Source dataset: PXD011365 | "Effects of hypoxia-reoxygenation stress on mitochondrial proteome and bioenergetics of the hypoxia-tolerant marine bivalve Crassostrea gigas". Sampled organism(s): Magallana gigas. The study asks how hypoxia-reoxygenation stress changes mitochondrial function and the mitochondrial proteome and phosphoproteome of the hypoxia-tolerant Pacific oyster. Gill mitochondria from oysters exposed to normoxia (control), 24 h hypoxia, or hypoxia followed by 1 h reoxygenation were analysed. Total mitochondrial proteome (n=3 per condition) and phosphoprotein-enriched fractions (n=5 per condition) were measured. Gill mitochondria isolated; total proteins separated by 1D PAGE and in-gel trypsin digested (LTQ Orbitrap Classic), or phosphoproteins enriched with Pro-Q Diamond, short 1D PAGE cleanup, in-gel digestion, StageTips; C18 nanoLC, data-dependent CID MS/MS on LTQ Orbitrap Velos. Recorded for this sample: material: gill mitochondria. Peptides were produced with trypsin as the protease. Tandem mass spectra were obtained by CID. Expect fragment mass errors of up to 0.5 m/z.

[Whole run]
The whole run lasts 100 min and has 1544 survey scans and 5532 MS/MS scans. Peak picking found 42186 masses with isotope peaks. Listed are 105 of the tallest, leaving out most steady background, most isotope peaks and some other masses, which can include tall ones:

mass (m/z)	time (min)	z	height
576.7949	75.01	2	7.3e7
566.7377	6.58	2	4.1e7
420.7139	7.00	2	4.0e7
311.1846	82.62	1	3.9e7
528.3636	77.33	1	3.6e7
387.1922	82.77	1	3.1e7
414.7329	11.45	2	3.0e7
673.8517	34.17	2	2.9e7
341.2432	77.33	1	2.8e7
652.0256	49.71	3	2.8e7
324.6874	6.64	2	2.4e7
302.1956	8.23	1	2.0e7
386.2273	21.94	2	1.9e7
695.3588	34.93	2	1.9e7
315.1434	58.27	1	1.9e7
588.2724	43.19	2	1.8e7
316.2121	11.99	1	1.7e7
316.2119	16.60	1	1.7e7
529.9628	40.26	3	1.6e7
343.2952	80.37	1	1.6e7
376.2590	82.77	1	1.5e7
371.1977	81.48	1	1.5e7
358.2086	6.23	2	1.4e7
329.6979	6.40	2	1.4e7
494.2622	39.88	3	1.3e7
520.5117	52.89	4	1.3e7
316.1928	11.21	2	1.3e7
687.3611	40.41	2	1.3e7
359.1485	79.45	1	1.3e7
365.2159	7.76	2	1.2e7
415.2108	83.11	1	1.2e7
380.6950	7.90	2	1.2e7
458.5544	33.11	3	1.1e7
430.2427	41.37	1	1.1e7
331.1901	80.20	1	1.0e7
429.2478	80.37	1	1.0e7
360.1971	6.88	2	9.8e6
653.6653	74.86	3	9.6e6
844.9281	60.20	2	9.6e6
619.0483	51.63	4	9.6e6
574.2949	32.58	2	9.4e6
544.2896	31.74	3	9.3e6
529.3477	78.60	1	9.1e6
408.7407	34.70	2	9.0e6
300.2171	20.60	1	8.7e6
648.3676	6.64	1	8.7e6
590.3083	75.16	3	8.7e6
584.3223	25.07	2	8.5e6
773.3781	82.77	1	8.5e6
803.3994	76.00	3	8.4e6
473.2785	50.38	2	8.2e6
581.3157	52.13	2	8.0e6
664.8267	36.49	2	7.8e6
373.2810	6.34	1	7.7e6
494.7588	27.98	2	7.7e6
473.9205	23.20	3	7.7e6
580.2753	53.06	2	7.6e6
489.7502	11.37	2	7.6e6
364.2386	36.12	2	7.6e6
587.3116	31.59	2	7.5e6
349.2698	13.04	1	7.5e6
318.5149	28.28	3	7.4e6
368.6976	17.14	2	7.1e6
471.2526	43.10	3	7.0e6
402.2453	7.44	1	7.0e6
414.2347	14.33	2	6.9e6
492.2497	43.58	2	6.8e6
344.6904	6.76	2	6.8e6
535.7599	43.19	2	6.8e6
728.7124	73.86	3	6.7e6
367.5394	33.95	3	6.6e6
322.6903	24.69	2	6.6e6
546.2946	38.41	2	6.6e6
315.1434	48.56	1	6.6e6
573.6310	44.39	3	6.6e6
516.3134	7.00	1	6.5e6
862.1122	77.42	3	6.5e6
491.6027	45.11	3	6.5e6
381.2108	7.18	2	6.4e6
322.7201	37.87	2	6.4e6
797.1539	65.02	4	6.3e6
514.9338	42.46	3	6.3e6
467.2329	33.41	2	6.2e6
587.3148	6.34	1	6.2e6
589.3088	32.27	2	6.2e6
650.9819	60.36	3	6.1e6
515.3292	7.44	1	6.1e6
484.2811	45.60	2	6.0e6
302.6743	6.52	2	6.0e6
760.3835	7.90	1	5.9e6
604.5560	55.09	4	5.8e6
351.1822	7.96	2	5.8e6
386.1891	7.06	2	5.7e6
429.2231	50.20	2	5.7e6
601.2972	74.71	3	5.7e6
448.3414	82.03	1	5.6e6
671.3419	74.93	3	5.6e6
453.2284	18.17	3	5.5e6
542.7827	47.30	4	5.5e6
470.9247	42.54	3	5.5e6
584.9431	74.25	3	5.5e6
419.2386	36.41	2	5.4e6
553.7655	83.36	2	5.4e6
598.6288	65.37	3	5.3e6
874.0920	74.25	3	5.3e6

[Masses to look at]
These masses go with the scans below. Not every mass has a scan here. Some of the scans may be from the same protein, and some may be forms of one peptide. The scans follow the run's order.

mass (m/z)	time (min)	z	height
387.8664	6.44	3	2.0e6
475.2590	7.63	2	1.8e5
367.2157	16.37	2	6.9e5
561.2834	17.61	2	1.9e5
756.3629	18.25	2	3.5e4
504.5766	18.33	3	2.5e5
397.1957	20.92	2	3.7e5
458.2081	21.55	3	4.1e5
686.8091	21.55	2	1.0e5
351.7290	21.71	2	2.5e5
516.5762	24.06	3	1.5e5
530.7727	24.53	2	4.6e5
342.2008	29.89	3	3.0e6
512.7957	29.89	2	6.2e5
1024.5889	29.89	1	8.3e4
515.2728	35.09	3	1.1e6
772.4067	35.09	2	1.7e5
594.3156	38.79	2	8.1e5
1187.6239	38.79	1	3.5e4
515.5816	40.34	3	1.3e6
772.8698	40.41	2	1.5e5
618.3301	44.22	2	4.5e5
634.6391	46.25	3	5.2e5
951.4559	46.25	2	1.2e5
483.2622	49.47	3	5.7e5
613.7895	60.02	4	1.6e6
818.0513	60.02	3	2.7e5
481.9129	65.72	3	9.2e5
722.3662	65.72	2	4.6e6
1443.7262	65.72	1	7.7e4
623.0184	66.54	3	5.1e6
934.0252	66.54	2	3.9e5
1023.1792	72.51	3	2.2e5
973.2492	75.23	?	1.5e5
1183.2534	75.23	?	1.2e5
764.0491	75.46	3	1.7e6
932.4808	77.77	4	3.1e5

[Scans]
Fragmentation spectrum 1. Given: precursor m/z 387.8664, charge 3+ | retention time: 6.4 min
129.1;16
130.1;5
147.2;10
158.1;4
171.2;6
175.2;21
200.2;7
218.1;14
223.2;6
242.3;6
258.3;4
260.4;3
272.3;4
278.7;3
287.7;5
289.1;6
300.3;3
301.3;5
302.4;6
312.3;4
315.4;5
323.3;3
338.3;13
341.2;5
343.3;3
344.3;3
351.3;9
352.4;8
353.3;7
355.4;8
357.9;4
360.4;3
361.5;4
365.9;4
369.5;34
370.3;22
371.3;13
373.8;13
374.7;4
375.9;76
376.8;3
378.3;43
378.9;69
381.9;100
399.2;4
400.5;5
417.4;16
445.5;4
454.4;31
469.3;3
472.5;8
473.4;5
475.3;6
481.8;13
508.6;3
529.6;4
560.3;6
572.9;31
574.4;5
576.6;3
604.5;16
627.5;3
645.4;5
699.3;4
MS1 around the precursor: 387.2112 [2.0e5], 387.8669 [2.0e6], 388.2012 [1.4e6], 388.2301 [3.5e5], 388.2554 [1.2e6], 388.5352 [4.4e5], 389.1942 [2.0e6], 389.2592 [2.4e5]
Fragment annotation:
- y1, 175.2
- y4, 445.5
- y5, 574.4
- y6^2, 338.3
- y7^2, 373.8
- y8^2, 417.4
- y9^2, 481.8
- b2, 200.2
- prec-18^3, 381.9
ID: QAESATEAAKR (almost certain, 99%)
Protein: Endoplasmic reticulum transmembrane protein (A0A8W8LTP7, Magallana gigas)

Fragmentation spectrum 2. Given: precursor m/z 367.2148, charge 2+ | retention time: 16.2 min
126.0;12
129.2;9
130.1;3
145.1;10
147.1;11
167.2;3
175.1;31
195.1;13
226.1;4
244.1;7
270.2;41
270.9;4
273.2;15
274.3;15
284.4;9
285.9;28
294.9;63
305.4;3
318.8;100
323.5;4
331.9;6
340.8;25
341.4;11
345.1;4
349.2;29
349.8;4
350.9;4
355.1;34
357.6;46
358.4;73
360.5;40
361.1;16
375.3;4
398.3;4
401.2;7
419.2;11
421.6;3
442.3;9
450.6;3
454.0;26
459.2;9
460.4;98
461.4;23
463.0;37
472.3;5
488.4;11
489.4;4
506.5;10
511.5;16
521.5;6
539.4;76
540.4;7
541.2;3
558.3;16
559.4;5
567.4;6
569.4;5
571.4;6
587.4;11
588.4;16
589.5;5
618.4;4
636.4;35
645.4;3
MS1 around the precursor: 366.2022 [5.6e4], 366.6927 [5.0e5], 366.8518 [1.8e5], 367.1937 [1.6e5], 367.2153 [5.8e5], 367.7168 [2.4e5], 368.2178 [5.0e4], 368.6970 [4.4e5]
Fragment annotation: nothing assigned
ID: no confident match

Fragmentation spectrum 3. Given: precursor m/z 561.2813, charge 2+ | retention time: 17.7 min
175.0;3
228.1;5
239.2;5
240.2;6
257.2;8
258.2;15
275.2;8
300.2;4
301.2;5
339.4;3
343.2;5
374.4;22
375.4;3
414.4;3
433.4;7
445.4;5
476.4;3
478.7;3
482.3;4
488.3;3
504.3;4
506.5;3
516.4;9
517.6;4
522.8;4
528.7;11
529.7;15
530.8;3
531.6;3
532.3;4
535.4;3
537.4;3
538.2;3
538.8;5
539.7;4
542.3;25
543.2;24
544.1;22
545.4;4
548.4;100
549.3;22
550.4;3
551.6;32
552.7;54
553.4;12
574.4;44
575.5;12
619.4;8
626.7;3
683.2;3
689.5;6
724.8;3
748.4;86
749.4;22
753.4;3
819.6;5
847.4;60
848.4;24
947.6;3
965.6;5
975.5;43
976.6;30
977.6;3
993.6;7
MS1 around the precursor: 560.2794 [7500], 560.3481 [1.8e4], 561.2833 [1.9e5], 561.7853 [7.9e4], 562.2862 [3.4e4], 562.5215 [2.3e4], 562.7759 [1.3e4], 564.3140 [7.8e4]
Fragment annotation:
- y2, 275.2
- y3, 374.4
- y5, 574.4
- y6, 689.5
- y8, 965.6
- b3, 433.4
- b4, 548.4
- b5, 619.4
- b6, 748.4
- b7, 847.4
- b8, 975.5
- y2-18, 257.2
- y2-17, 258.2
- prec-18^2, 552.7
- y3+i, 375.4
- b4+i, 549.3
- y5+i, 575.5
- b6+i, 749.4
- b7+i, 848.4
- b8+i, 976.6
ID: RFEDAEVQK (almost certain, 99%)
Protein: Stress-70 protein, mitochondrial (CGI_10016162, K1P9D0, Magallana gigas)

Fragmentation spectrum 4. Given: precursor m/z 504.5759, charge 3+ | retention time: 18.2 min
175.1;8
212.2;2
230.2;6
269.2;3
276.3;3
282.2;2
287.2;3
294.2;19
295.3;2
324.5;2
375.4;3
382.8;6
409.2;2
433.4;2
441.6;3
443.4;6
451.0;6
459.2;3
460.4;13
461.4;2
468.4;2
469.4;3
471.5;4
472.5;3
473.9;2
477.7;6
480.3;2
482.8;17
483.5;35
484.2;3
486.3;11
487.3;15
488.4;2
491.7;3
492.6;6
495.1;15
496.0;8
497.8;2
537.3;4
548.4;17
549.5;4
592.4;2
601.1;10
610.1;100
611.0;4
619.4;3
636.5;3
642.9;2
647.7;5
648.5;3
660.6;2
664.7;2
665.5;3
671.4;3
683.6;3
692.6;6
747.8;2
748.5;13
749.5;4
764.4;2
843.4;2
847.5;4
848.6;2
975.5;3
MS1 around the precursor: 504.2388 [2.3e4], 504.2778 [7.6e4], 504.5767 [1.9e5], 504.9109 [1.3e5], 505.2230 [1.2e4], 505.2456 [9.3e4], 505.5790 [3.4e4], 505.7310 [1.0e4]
Against scan 3, this peptide measures about 390.16 Da heavier. Recurring here: scan 3's b4, b5, b6, b7 and b8. Shifted by that mass: that scan's y2 to 665.5 (y5 here).
Fragment annotation:
- y2, 294.2
- y3, 409.2
- y4, 537.3
- y5, 665.5
- y6^2, 382.8
- y8^2, 482.8
- b4, 548.4
- b5, 619.4
- b6, 748.5
- b7, 847.5
- b8, 975.5
- b10^2, 610.1
- b11^2, 683.6
- b2-17, 287.2
- b4+i, 549.5
- b6+i, 749.5
- b7+i, 848.6
ID: RFEDAEVQKDM[Oxidation]K (almost certain, 99%)
Protein: Stress-70 protein, mitochondrial (CGI_10016162, K1P9D0, Magallana gigas)

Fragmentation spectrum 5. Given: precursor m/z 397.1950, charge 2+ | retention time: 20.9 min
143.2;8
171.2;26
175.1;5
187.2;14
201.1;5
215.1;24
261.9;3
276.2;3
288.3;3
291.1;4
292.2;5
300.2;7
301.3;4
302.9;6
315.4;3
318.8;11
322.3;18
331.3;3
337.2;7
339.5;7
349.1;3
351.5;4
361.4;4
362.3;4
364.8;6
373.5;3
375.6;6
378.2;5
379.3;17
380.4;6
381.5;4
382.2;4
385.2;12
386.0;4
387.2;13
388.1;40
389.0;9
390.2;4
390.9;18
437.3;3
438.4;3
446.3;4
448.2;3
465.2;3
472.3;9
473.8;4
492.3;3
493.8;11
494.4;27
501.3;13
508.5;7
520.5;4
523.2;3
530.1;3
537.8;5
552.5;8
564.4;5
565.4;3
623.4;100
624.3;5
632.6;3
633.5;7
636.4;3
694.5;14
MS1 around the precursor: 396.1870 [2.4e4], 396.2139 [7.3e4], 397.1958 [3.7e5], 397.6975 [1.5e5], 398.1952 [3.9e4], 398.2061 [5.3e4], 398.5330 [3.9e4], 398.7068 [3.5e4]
Fragment annotation:
- y1, 175.1
- y2, 322.3
- y3, 437.3
- y4, 494.4
- y5, 623.4
- y6, 694.5
- b2, 171.2
- b3, 300.2
- b5, 472.3
- a2, 143.2
- prec-18^2, 388.1
- y5+i, 624.3
ID: VAEGDFR (almost certain, 98%)
Protein: Golgi apparatus protein 1 (A0A8W8K097, Magallana gigas)

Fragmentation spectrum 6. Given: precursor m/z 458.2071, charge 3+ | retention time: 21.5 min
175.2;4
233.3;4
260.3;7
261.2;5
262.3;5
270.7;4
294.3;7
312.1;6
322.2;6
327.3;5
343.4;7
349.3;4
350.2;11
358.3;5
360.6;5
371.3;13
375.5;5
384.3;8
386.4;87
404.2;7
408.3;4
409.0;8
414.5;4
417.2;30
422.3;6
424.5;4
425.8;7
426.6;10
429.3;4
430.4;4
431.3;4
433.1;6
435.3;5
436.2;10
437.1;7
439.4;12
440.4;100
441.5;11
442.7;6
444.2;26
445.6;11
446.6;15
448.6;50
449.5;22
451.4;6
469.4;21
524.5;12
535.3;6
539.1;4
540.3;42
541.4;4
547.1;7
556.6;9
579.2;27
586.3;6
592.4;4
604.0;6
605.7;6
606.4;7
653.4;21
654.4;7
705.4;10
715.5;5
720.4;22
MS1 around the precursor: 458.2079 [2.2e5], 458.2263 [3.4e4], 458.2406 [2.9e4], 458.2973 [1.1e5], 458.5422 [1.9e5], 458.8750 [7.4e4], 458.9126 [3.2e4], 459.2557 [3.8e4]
Fragment annotation:
- y2, 322.2
- y3, 469.4
- y4, 540.3
- y5, 653.4
- b3, 349.3
- b5, 535.3
- b6, 606.4
- b7, 720.4
- b8^2, 417.2
- a4, 436.2
- y4+i, 541.4
- y5+i, 654.4
ID: HNPDAANLAM[Oxidation]M[Oxidation]R (almost certain, 99%)
Protein: Endoplasmic reticulum transmembrane protein (A0A8W8LTP7, Magallana gigas)

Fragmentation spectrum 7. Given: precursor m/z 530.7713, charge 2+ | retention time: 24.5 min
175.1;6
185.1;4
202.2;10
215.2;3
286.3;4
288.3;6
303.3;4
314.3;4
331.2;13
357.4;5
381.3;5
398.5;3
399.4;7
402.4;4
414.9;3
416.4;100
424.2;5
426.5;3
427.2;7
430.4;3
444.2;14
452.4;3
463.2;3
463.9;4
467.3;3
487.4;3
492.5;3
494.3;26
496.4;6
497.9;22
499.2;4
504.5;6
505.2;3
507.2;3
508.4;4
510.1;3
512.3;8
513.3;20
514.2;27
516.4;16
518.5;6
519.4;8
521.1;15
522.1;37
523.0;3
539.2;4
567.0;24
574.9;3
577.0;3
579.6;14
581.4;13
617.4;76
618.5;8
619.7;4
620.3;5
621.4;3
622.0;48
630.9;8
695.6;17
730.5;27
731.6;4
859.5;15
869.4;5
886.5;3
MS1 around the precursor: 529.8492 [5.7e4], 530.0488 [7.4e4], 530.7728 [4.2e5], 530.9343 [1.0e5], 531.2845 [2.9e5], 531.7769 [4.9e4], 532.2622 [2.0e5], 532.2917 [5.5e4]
Fragment annotation:
- y1, 175.1
- y2, 288.3
- y3, 402.4
- y4, 516.4
- y5, 617.4
- y6, 730.5
- y7, 859.5
- y8^2, 487.4
- b2, 202.2
- b3, 331.2
- b4, 444.2
- b8, 886.5
- b2-17, 185.1
- b4-17, 427.2
- b8-17, 869.4
- a3, 303.3
- prec-18^2, 522.1
- y5+i, 618.5
- y6+i, 731.6
ID: SNEITNNIR (almost certain, 99%)
Protein: Laminin subunit gamma-1 (CGI_10019046, K1QIU9, Magallana gigas)

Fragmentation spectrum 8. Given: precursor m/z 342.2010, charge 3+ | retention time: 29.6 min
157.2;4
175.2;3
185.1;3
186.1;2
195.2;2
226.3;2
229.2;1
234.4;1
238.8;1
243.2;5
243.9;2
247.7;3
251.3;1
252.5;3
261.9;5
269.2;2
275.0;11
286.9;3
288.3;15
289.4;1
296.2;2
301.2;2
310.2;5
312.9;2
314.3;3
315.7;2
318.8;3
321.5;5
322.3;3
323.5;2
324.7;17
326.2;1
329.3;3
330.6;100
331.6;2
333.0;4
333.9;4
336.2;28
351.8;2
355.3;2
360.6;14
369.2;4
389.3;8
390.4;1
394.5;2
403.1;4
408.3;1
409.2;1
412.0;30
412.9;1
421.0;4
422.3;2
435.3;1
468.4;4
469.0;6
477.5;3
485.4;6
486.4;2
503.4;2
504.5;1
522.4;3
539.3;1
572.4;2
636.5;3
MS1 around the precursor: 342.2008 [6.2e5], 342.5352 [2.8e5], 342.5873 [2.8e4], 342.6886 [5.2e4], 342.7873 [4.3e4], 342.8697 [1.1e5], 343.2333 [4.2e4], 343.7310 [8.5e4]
Fragment annotation:
- y1, 175.2
- y2, 288.3
- y3, 389.3
- y4, 503.4
- y7^2, 421.0
- y8^2, 477.5
- b2, 185.1
- b5, 522.4
- b6, 636.5
- y7-18^2, 412.0
- y7-18^3, 275.0
- prec-18^3, 336.2
- y3+i, 390.4
ID: ALHLSNTLR (almost certain, 99%)
Protein: aldehyde dehydrogenase (NAD(+)) (CGI_10012671, K1QNT7, Magallana gigas)

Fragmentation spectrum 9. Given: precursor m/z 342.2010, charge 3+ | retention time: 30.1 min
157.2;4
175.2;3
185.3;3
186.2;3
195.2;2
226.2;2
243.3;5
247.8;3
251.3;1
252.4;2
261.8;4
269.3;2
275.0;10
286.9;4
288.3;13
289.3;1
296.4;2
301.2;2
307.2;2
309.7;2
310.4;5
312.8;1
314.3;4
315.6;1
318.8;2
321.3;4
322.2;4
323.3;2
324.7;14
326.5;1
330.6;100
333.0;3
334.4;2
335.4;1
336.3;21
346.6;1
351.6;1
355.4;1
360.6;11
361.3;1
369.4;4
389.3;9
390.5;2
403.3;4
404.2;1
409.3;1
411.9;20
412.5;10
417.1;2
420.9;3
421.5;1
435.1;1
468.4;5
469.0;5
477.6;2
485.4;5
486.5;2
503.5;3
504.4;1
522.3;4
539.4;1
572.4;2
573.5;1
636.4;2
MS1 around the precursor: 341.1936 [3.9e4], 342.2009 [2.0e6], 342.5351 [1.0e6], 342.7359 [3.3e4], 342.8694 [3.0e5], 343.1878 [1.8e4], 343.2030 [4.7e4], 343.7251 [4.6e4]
The same precursor as scan 8. Shared peaks include that scan's b2, b5, b6, y1, y2, y3, y4 and y7^2.
Fragment annotation:
- y1, 175.2
- y2, 288.3
- y3, 389.3
- y4, 503.5
- y7^2, 420.9
- b2, 185.3
- b3, 322.2
- b5, 522.3
- b5^2, 261.8
- b6, 636.4
- b7^2, 369.4
- y4-18, 485.4
- y7-18^2, 411.9
- b7-18^2 or b7-17^2, 360.6
- prec-18^3, 336.3
- y3+i, 390.5
- y4-18+i, 486.5
- y4+i, 504.4
ID: ALHLSNTLR (almost certain, 99%)
Protein: aldehyde dehydrogenase (NAD(+)) (CGI_10012671, K1QNT7, Magallana gigas)

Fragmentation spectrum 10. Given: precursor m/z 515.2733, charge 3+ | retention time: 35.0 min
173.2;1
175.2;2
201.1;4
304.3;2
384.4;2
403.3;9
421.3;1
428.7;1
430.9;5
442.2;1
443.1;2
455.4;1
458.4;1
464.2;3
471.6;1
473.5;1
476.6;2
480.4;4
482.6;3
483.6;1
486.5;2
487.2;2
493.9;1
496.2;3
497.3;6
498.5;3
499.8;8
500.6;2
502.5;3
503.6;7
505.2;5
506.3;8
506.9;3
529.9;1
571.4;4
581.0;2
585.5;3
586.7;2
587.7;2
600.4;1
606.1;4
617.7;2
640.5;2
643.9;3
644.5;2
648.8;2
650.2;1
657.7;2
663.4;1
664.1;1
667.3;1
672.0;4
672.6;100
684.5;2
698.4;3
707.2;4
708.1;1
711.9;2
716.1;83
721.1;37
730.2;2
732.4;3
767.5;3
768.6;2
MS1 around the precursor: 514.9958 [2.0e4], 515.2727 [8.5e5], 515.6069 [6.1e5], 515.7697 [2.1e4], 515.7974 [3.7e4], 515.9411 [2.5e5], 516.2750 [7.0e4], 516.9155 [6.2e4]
Fragment annotation:
- y2, 304.3
- y3, 403.3
- y6, 732.4
- y7^2, 430.9
- y8^2, 480.4
- y11^2, 643.9
- y12^2, 672.6
- y13^2, 716.1
- b2, 201.1
- b5, 486.5
- b6, 585.5
- b11^2, 571.4
ID: LSGNNVVKDVDVER (almost certain, 99%)
Protein: Sushi, von Willebrand factor type A, EGF and pentraxin domain-containing protein 1 (A0A8W8JQB4, Magallana gigas)

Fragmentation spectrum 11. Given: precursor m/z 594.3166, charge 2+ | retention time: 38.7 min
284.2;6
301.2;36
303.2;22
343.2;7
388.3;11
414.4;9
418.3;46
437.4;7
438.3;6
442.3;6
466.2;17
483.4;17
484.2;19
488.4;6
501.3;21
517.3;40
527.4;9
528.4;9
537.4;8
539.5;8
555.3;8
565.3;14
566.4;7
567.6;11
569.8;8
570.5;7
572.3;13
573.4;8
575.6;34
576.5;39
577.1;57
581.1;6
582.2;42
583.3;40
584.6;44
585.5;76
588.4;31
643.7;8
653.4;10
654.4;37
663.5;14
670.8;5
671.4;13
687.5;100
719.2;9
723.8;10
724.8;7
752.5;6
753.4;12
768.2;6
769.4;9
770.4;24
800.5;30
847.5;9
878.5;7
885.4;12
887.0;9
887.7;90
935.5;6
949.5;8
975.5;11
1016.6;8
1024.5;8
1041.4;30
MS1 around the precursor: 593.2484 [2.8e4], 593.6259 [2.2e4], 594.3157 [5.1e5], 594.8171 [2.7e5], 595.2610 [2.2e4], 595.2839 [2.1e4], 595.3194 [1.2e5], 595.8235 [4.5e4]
Fragment annotation:
- y3, 303.2
- y4, 418.3
- y5, 517.3
- y6, 588.4
- y7, 687.5
- y8, 800.5
- y9, 887.7
- y10, 1016.6
- y11^2, 537.4
- b3, 301.2
- b4, 388.3
- b5, 501.3
- b7, 671.4
- b8, 770.4
- b9, 885.4
- y6-18, 570.5
- b3-17, 284.2
- b5-18, 483.4
- b5-17, 484.2
- b7-18, 653.4
- b7-17, 654.4
- b8-18, 752.5
- b8-17, 753.4
- b11-17, 1024.5
- a6, 572.3
- prec-18^2, 585.5
ID: NGESLVAVDGVK (almost certain, 99%)
Protein: Sushi, von Willebrand factor type A, EGF and pentraxin domain-containing protein 1 (A0A8W8JQB4, Magallana gigas)

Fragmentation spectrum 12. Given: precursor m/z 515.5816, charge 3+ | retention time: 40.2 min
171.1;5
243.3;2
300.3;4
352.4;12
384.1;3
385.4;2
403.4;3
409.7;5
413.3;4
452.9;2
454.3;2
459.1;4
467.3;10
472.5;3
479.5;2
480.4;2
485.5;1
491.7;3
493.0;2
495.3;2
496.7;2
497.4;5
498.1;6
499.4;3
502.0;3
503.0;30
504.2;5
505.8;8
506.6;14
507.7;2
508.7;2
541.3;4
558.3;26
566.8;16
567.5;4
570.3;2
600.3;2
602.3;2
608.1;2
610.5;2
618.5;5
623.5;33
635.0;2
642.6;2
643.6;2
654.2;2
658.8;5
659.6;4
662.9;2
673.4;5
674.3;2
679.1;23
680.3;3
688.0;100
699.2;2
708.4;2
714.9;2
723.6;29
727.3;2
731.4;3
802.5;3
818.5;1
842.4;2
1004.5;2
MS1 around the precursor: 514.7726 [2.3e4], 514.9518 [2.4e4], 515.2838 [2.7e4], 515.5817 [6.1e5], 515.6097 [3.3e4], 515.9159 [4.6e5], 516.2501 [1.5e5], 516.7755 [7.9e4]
Fragment annotation:
- y3, 403.4
- y5^2, 352.4
- y6^2, 409.7
- y7^2, 467.3
- y8^2, 503.0
- y9^2, 566.8
- y10^2, 623.5
- y11^2, 688.0
- y12^2, 723.6
- b2, 171.1
- b3, 300.3
- b4, 413.3
- b5, 541.3
- b8, 842.4
- y11-18^2, 679.1
ID: VAELQADDYHLDR (almost certain, 99%)
Protein: Golgi apparatus protein 1 (A0A8W8K097, Magallana gigas)

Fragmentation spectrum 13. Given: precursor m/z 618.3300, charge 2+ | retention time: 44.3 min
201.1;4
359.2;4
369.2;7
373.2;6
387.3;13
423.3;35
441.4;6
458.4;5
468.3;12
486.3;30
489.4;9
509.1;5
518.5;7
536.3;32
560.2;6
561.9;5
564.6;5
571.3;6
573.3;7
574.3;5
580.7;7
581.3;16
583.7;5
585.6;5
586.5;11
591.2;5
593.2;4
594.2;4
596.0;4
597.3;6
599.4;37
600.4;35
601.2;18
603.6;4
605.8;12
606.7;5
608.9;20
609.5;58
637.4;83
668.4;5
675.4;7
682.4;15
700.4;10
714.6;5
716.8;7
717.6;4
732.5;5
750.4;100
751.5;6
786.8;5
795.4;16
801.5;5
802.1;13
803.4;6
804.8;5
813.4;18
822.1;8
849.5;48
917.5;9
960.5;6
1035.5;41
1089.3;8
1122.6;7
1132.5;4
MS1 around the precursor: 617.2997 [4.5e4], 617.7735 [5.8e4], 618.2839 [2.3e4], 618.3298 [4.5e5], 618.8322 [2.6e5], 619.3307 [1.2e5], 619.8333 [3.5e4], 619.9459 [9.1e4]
Fragment annotation:
- y3, 423.3
- y4, 536.3
- y5, 637.4
- y6, 750.4
- y7, 849.5
- y9, 1035.5
- y10, 1122.6
- y10^2, 561.9
- b2, 201.1
- b4, 387.3
- b5, 486.3
- b6, 599.4
- b7, 700.4
- b8, 813.4
- y6-18, 732.5
- b4-18, 369.2
- b5-18, 468.3
- b6-18, 581.3
- b7-18, 682.4
- b8-18, 795.4
- a4, 359.2
- prec-18^2, 609.5
- y6+i, 751.5
ID: LSGEVLTLM[Oxidation]EK (almost certain, 99%)
Protein: Band 7 domain-containing protein (A0A8W8L6N7, Magallana gigas)

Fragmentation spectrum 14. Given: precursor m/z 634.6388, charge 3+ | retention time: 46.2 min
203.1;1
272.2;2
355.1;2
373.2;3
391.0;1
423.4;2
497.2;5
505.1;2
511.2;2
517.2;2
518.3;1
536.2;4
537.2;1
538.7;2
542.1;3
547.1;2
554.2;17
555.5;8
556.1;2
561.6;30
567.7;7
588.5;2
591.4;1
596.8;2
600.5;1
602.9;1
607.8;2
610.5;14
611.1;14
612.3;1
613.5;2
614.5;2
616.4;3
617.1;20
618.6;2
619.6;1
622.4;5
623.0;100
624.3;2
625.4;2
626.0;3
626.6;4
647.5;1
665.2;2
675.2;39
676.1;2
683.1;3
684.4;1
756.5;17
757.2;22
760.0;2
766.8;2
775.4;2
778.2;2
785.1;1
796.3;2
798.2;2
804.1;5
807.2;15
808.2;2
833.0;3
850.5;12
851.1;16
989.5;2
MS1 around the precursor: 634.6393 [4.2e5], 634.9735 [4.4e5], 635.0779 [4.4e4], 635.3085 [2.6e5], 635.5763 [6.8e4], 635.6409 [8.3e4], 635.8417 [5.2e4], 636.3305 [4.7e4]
Fragment annotation:
- y7^2, 423.4
- y10^2, 610.5
- y11^2, 675.2
- y12^2, 756.5
- y13^2, 807.2
- y14^2, 850.5
- b5, 554.2
- b6, 683.1
- b4-18, 373.2
- b5-18, 536.2
- y14-18^3 or y14-17^3, 561.6
- b5-18+i, 537.2
ID: DSSTYELNFM[Oxidation]QAKPVR (almost certain, 99%)
Protein: Dolichyl-diphosphooligosaccharide--protein glycosyltransferase subunit 2 (CGI_10009177, K1QHM2, Magallana gigas)

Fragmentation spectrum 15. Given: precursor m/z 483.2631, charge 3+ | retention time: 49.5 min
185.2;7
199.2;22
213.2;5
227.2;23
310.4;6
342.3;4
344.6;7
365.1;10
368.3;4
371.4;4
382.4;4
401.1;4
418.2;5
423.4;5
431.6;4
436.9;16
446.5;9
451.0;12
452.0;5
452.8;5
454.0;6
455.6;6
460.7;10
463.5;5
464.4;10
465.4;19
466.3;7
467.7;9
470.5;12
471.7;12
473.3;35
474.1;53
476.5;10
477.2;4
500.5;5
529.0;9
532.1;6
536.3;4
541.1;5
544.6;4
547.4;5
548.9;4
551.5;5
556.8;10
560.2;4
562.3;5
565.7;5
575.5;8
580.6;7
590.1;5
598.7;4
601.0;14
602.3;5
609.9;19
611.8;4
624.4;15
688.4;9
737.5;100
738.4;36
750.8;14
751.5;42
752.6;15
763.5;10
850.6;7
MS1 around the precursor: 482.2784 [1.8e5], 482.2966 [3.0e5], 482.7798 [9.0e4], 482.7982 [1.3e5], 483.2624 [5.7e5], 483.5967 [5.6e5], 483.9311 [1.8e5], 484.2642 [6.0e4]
Fragment annotation: nothing assigned
ID: unidentified

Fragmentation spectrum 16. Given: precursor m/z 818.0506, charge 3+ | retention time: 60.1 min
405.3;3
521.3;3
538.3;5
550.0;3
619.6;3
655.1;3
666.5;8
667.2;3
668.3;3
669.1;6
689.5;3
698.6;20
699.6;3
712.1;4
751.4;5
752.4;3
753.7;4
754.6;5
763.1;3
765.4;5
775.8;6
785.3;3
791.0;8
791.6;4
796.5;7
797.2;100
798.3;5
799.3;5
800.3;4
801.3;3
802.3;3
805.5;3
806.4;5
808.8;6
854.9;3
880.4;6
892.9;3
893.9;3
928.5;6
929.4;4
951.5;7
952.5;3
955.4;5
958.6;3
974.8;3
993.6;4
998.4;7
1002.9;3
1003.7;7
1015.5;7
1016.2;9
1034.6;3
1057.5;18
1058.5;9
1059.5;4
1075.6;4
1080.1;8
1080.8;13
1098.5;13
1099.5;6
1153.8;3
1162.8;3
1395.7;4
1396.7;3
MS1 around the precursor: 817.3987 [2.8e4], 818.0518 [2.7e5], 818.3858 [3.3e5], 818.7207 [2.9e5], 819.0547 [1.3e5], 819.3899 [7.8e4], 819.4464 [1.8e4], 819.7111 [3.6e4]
Fragment annotation:
- y4, 538.3
- y5, 666.5
- y6, 765.4
- y7, 880.4
- y8, 951.5
- y9, 1098.5
- y12, 1395.7
- y12^2, 698.6
- b8, 928.5
- b9, 1057.5
- b13^2, 751.4
- b18^2, 1015.5
- b19^2, 1080.1
- y3-18, 405.3
- b8+i, 929.4
- y8+i, 952.5
- b9+i, 1058.5
- y9+i, 1099.5
- y12+i, 1396.7
ID: M[Oxidation]GDKGYFIEPTVFADVKDEM[Oxidation]K (almost certain, 99%)
Protein: aldehyde dehydrogenase (NAD(+)) (CGI_10012671, K1QNT7, Magallana gigas)

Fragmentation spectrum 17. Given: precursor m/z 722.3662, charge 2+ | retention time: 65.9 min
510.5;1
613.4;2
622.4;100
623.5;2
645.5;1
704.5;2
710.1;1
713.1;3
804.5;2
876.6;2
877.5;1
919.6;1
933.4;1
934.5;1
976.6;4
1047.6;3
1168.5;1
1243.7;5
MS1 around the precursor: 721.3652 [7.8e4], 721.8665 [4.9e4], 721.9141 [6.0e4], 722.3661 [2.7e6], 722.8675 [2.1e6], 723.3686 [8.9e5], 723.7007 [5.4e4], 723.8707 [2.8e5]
Fragment annotation:
- y4, 510.5
- y6, 804.5
- y8, 976.6
- y9, 1047.6
- y11, 1243.7
- b9, 934.5
- y11-18^2, 613.4
- y11^2 or b7-18, 622.4
ID: TVPVAGDFFAYTR (almost certain, 99%)
Protein: aldehyde dehydrogenase (NAD(+)) (CGI_10012671, K1QNT7, Magallana gigas)

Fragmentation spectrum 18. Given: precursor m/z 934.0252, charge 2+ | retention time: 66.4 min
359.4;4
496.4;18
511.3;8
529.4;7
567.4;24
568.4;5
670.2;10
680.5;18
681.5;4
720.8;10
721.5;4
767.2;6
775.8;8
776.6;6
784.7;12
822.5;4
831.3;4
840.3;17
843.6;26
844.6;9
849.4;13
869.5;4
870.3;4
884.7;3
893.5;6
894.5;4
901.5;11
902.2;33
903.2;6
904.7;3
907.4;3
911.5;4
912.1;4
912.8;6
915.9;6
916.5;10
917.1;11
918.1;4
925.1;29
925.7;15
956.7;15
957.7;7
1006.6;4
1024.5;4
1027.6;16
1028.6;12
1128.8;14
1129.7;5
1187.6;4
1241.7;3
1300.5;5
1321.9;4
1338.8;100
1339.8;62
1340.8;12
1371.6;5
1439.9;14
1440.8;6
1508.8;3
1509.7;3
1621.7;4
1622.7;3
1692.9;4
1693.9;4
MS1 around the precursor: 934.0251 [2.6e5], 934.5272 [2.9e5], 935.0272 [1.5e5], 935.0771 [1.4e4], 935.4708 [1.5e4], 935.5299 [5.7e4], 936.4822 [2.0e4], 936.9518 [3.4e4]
Fragment annotation:
- y3, 359.4
- y4, 496.4
- y5, 567.4
- y6, 680.5
- y7, 843.6
- y8, 956.7
- y9, 1027.6
- y10, 1128.8
- y12, 1338.8
- y12^2, 670.2
- y13, 1439.9
- y13^2, 720.8
- y14^2, 784.7
- y15^2, 849.4
- y16^2, 884.7
- b5, 529.4
- b9, 911.5
- b11, 1187.6
- b14, 1508.8
- b16, 1692.9
- y15-18^2, 840.3
- b5-18, 511.3
- b8-18, 822.5
- b9-18, 893.5
- b10-18, 1006.6
- prec-18^2, 925.1
- y5+i, 568.4
- y6+i, 681.5
- y7+i, 844.6
- y8+i, 957.7
- y9+i, 1028.6
- y10+i, 1129.7
- y12+i, 1339.8
- y13+i, 1440.8
- b14+i, 1509.7
- b16+i, 1693.9
ID: VAEQTPLTALYIAHLAR (almost certain, 99%)
Protein: aldehyde dehydrogenase (NAD(+)) (CGI_10012671, K1QNT7, Magallana gigas)

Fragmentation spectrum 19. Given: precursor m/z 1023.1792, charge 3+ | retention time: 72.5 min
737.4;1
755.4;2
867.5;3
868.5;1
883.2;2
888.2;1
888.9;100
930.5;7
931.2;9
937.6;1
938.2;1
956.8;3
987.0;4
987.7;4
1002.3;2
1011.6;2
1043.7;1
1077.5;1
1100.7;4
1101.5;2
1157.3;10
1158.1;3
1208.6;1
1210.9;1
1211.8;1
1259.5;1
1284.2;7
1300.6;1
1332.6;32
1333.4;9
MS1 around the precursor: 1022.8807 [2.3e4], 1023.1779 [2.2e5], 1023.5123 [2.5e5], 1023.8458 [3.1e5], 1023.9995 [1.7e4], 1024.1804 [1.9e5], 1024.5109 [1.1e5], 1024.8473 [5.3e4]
Fragment annotation:
- y19^2, 930.5
- y20^2, 987.0
- y22^2, 1100.7
- y23^2, 1157.3
- y27^2, 1332.6
- y27^3, 888.9
- y29^3, 956.8
ID: EAGFPPGVINIIPGYGPTAGGAIASHM[Oxidation]DVDK (about even, 60%) / anything else (about even, 40%)
Protein: aldehyde dehydrogenase (NAD(+)) (CGI_10012671, K1QNT7, Magallana gigas), if the peptide is right

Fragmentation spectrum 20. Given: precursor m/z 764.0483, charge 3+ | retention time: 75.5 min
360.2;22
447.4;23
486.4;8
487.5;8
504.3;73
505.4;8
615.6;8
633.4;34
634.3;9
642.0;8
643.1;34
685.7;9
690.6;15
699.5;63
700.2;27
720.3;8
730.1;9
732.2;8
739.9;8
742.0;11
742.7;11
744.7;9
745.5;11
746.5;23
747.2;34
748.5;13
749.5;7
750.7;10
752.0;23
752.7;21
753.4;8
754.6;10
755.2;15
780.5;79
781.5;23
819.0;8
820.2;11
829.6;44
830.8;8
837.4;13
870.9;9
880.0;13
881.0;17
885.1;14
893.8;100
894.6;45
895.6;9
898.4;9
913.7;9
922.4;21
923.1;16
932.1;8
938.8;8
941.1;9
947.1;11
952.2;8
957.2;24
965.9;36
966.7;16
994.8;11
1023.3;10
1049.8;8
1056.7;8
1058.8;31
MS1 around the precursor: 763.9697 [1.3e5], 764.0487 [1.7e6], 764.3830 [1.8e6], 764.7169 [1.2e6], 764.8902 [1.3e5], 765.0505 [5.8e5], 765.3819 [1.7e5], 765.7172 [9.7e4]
Fragment annotation:
- y3, 360.2
- y4, 447.4
- y5, 504.3
- y6, 633.4
- y7, 780.5
- y15^2, 837.4
- y16^2, 881.0
- y17^2, 938.8
- b10, 1056.7
- b12^2, 643.1
- b13^2, 699.5
- b15^2, 829.6
- b17^2, 922.4
- b18^2, 965.9
- b19^2, 994.8
- b20^2, 1058.8
- b13-18^2, 690.6
- b14-18^2, 747.2
- b20-18^2, 1049.8
- b16^2 or y8, 893.8
- y5+i, 505.4
- y6+i, 634.3
- y7+i, 781.5
ID: IGEDDSRPSVIDIIFEGSGQR (almost certain, 99%)
Protein: Laminin subunit gamma-1 (CGI_10019046, K1QIU9, Magallana gigas)

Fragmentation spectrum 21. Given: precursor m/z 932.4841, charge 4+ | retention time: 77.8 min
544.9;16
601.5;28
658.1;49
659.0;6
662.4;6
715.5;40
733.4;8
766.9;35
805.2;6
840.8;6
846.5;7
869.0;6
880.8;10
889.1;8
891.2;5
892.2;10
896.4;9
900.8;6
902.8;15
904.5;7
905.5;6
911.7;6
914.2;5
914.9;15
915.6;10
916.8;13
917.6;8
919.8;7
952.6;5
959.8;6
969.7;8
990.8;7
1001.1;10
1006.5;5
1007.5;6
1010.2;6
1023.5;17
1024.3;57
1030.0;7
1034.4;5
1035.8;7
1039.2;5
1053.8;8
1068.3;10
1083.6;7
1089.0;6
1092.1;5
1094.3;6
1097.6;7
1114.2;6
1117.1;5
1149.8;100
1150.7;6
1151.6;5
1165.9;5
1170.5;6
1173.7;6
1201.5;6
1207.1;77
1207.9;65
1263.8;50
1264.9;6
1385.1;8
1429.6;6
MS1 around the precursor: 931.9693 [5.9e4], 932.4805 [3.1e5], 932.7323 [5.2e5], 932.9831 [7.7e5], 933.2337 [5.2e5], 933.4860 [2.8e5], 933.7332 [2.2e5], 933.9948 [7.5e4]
Fragment annotation:
- y16^2, 915.6
- y20^2, 1149.8
- y20^3, 766.9
- y21^2, 1207.1
- y22^2, 1263.8
- y23^3, 880.8
- b7, 662.4
- b8, 733.4
- b9, 846.5
- b11^2, 544.9
- b12^2, 601.5
- b14^2, 715.5
- b25^3, 914.9
- b28^3, 1024.3
- y6 or b13^2, 658.1
ID: LHGDPAAALLELLDPEQNANFLDHFLDVPIDVSK (highly likely, 90%)
Protein: Lon protease homolog, mitochondrial (A0A8W8I0J4, Magallana gigas)

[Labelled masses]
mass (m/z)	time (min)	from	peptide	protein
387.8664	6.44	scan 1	QAESATEAAKR	Endoplasmic reticulum transmembrane protein (A0A8W8LTP7)
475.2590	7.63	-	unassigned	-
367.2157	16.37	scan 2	unassigned	-
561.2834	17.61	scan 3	RFEDAEVQK	Stress-70 protein, mitochondrial (K1P9D0)
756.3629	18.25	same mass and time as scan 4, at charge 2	RFEDAEVQKDM[Oxidation]K	Stress-70 protein, mitochondrial (K1P9D0)
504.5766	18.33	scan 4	RFEDAEVQKDM[Oxidation]K	Stress-70 protein, mitochondrial (K1P9D0)
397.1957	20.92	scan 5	VAEGDFR	Golgi apparatus protein 1 (A0A8W8K097)
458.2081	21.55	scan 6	HNPDAANLAM[Oxidation]M[Oxidation]R	Endoplasmic reticulum transmembrane protein (A0A8W8LTP7)
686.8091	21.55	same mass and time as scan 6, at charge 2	HNPDAANLAM[Oxidation]M[Oxidation]R	Endoplasmic reticulum transmembrane protein (A0A8W8LTP7)
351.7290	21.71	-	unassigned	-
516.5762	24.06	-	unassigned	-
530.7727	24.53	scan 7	SNEITNNIR	Laminin subunit gamma-1 (K1QIU9)
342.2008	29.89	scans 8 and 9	ALHLSNTLR	aldehyde dehydrogenase (NAD(+)) (K1QNT7)
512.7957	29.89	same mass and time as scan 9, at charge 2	ALHLSNTLR	aldehyde dehydrogenase (NAD(+)) (K1QNT7)
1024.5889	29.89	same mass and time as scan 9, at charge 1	ALHLSNTLR	aldehyde dehydrogenase (NAD(+)) (K1QNT7)
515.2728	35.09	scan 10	LSGNNVVKDVDVER	Sushi, von Willebrand factor type A, EGF and pentraxin domain-containing protein 1 (A0A8W8JQB4)
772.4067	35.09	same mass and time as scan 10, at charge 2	LSGNNVVKDVDVER	Sushi, von Willebrand factor type A, EGF and pentraxin domain-containing protein 1 (A0A8W8JQB4)
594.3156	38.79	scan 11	NGESLVAVDGVK	Sushi, von Willebrand factor type A, EGF and pentraxin domain-containing protein 1 (A0A8W8JQB4)
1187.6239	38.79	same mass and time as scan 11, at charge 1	NGESLVAVDGVK	Sushi, von Willebrand factor type A, EGF and pentraxin domain-containing protein 1 (A0A8W8JQB4)
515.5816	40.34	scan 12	VAELQADDYHLDR	Golgi apparatus protein 1 (A0A8W8K097)
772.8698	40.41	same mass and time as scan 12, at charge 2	VAELQADDYHLDR	Golgi apparatus protein 1 (A0A8W8K097)
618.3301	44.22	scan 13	LSGEVLTLM[Oxidation]EK	Band 7 domain-containing protein (A0A8W8L6N7)
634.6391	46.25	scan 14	DSSTYELNFM[Oxidation]QAKPVR	Dolichyl-diphosphooligosaccharide--protein glycosyltransferase subunit 2 (K1QHM2)
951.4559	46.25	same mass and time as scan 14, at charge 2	DSSTYELNFM[Oxidation]QAKPVR	Dolichyl-diphosphooligosaccharide--protein glycosyltransferase subunit 2 (K1QHM2)
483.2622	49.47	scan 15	unassigned	-
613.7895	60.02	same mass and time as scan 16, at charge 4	M[Oxidation]GDKGYFIEPTVFADVKDEM[Oxidation]K	aldehyde dehydrogenase (NAD(+)) (K1QNT7)
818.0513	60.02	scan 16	M[Oxidation]GDKGYFIEPTVFADVKDEM[Oxidation]K	aldehyde dehydrogenase (NAD(+)) (K1QNT7)
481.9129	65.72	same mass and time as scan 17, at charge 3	TVPVAGDFFAYTR	aldehyde dehydrogenase (NAD(+)) (K1QNT7)
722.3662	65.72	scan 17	TVPVAGDFFAYTR	aldehyde dehydrogenase (NAD(+)) (K1QNT7)
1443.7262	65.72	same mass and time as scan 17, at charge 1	TVPVAGDFFAYTR	aldehyde dehydrogenase (NAD(+)) (K1QNT7)
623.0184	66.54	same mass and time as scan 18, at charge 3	VAEQTPLTALYIAHLAR	aldehyde dehydrogenase (NAD(+)) (K1QNT7)
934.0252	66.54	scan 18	VAEQTPLTALYIAHLAR	aldehyde dehydrogenase (NAD(+)) (K1QNT7)
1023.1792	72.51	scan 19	EAGFPPGVINIIPGYGPTAGGAIASHM[Oxidation]DVDK (uncertain)	aldehyde dehydrogenase (NAD(+)) (K1QNT7), if the peptide is right
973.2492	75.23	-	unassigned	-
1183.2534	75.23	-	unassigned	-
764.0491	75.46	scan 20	IGEDDSRPSVIDIIFEGSGQR	Laminin subunit gamma-1 (K1QIU9)
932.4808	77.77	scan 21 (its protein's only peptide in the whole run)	LHGDPAAALLELLDPEQNANFLDHFLDVPIDVSK	Lon protease homolog, mitochondrial (A0A8W8I0J4) (rests on one peptide)

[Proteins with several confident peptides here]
- Scans 1 and 6: 2 peptides of Endoplasmic reticulum transmembrane protein (A0A8W8LTP7, Magallana gigas). These scans cover residues 93-104 and 148-158 of its 246 residues.
- Scans 3 and 4: 2 peptides of Stress-70 protein, mitochondrial (CGI_10016162, K1P9D0, Magallana gigas). These scans cover residues 143-154 of its 703 residues.
- Scans 5 and 12: 2 peptides of Golgi apparatus protein 1 (A0A8W8K097, Magallana gigas). These scans cover residues 270-282 and 363-369 of its 1235 residues.
- Scans 7 and 20: 2 peptides of Laminin subunit gamma-1 (CGI_10019046, K1QIU9, Magallana gigas). These scans cover residues 604-624 and 1140-1148 of its 1645 residues.
- Scans 8, 9, 16, 17 and 18: 4 peptides of aldehyde dehydrogenase (NAD(+)) (CGI_10012671, K1QNT7, Magallana gigas). These scans cover residues 162-174, 212-228, 393-413 and 458-466 of its 519 residues. Scan 19 may belong here too.
- Scans 10 and 11: 2 peptides of Sushi, von Willebrand factor type A, EGF and pentraxin domain-containing protein 1 (A0A8W8JQB4, Magallana gigas). These scans cover residues 1736-1749 and 2390-2401 of its 3097 residues.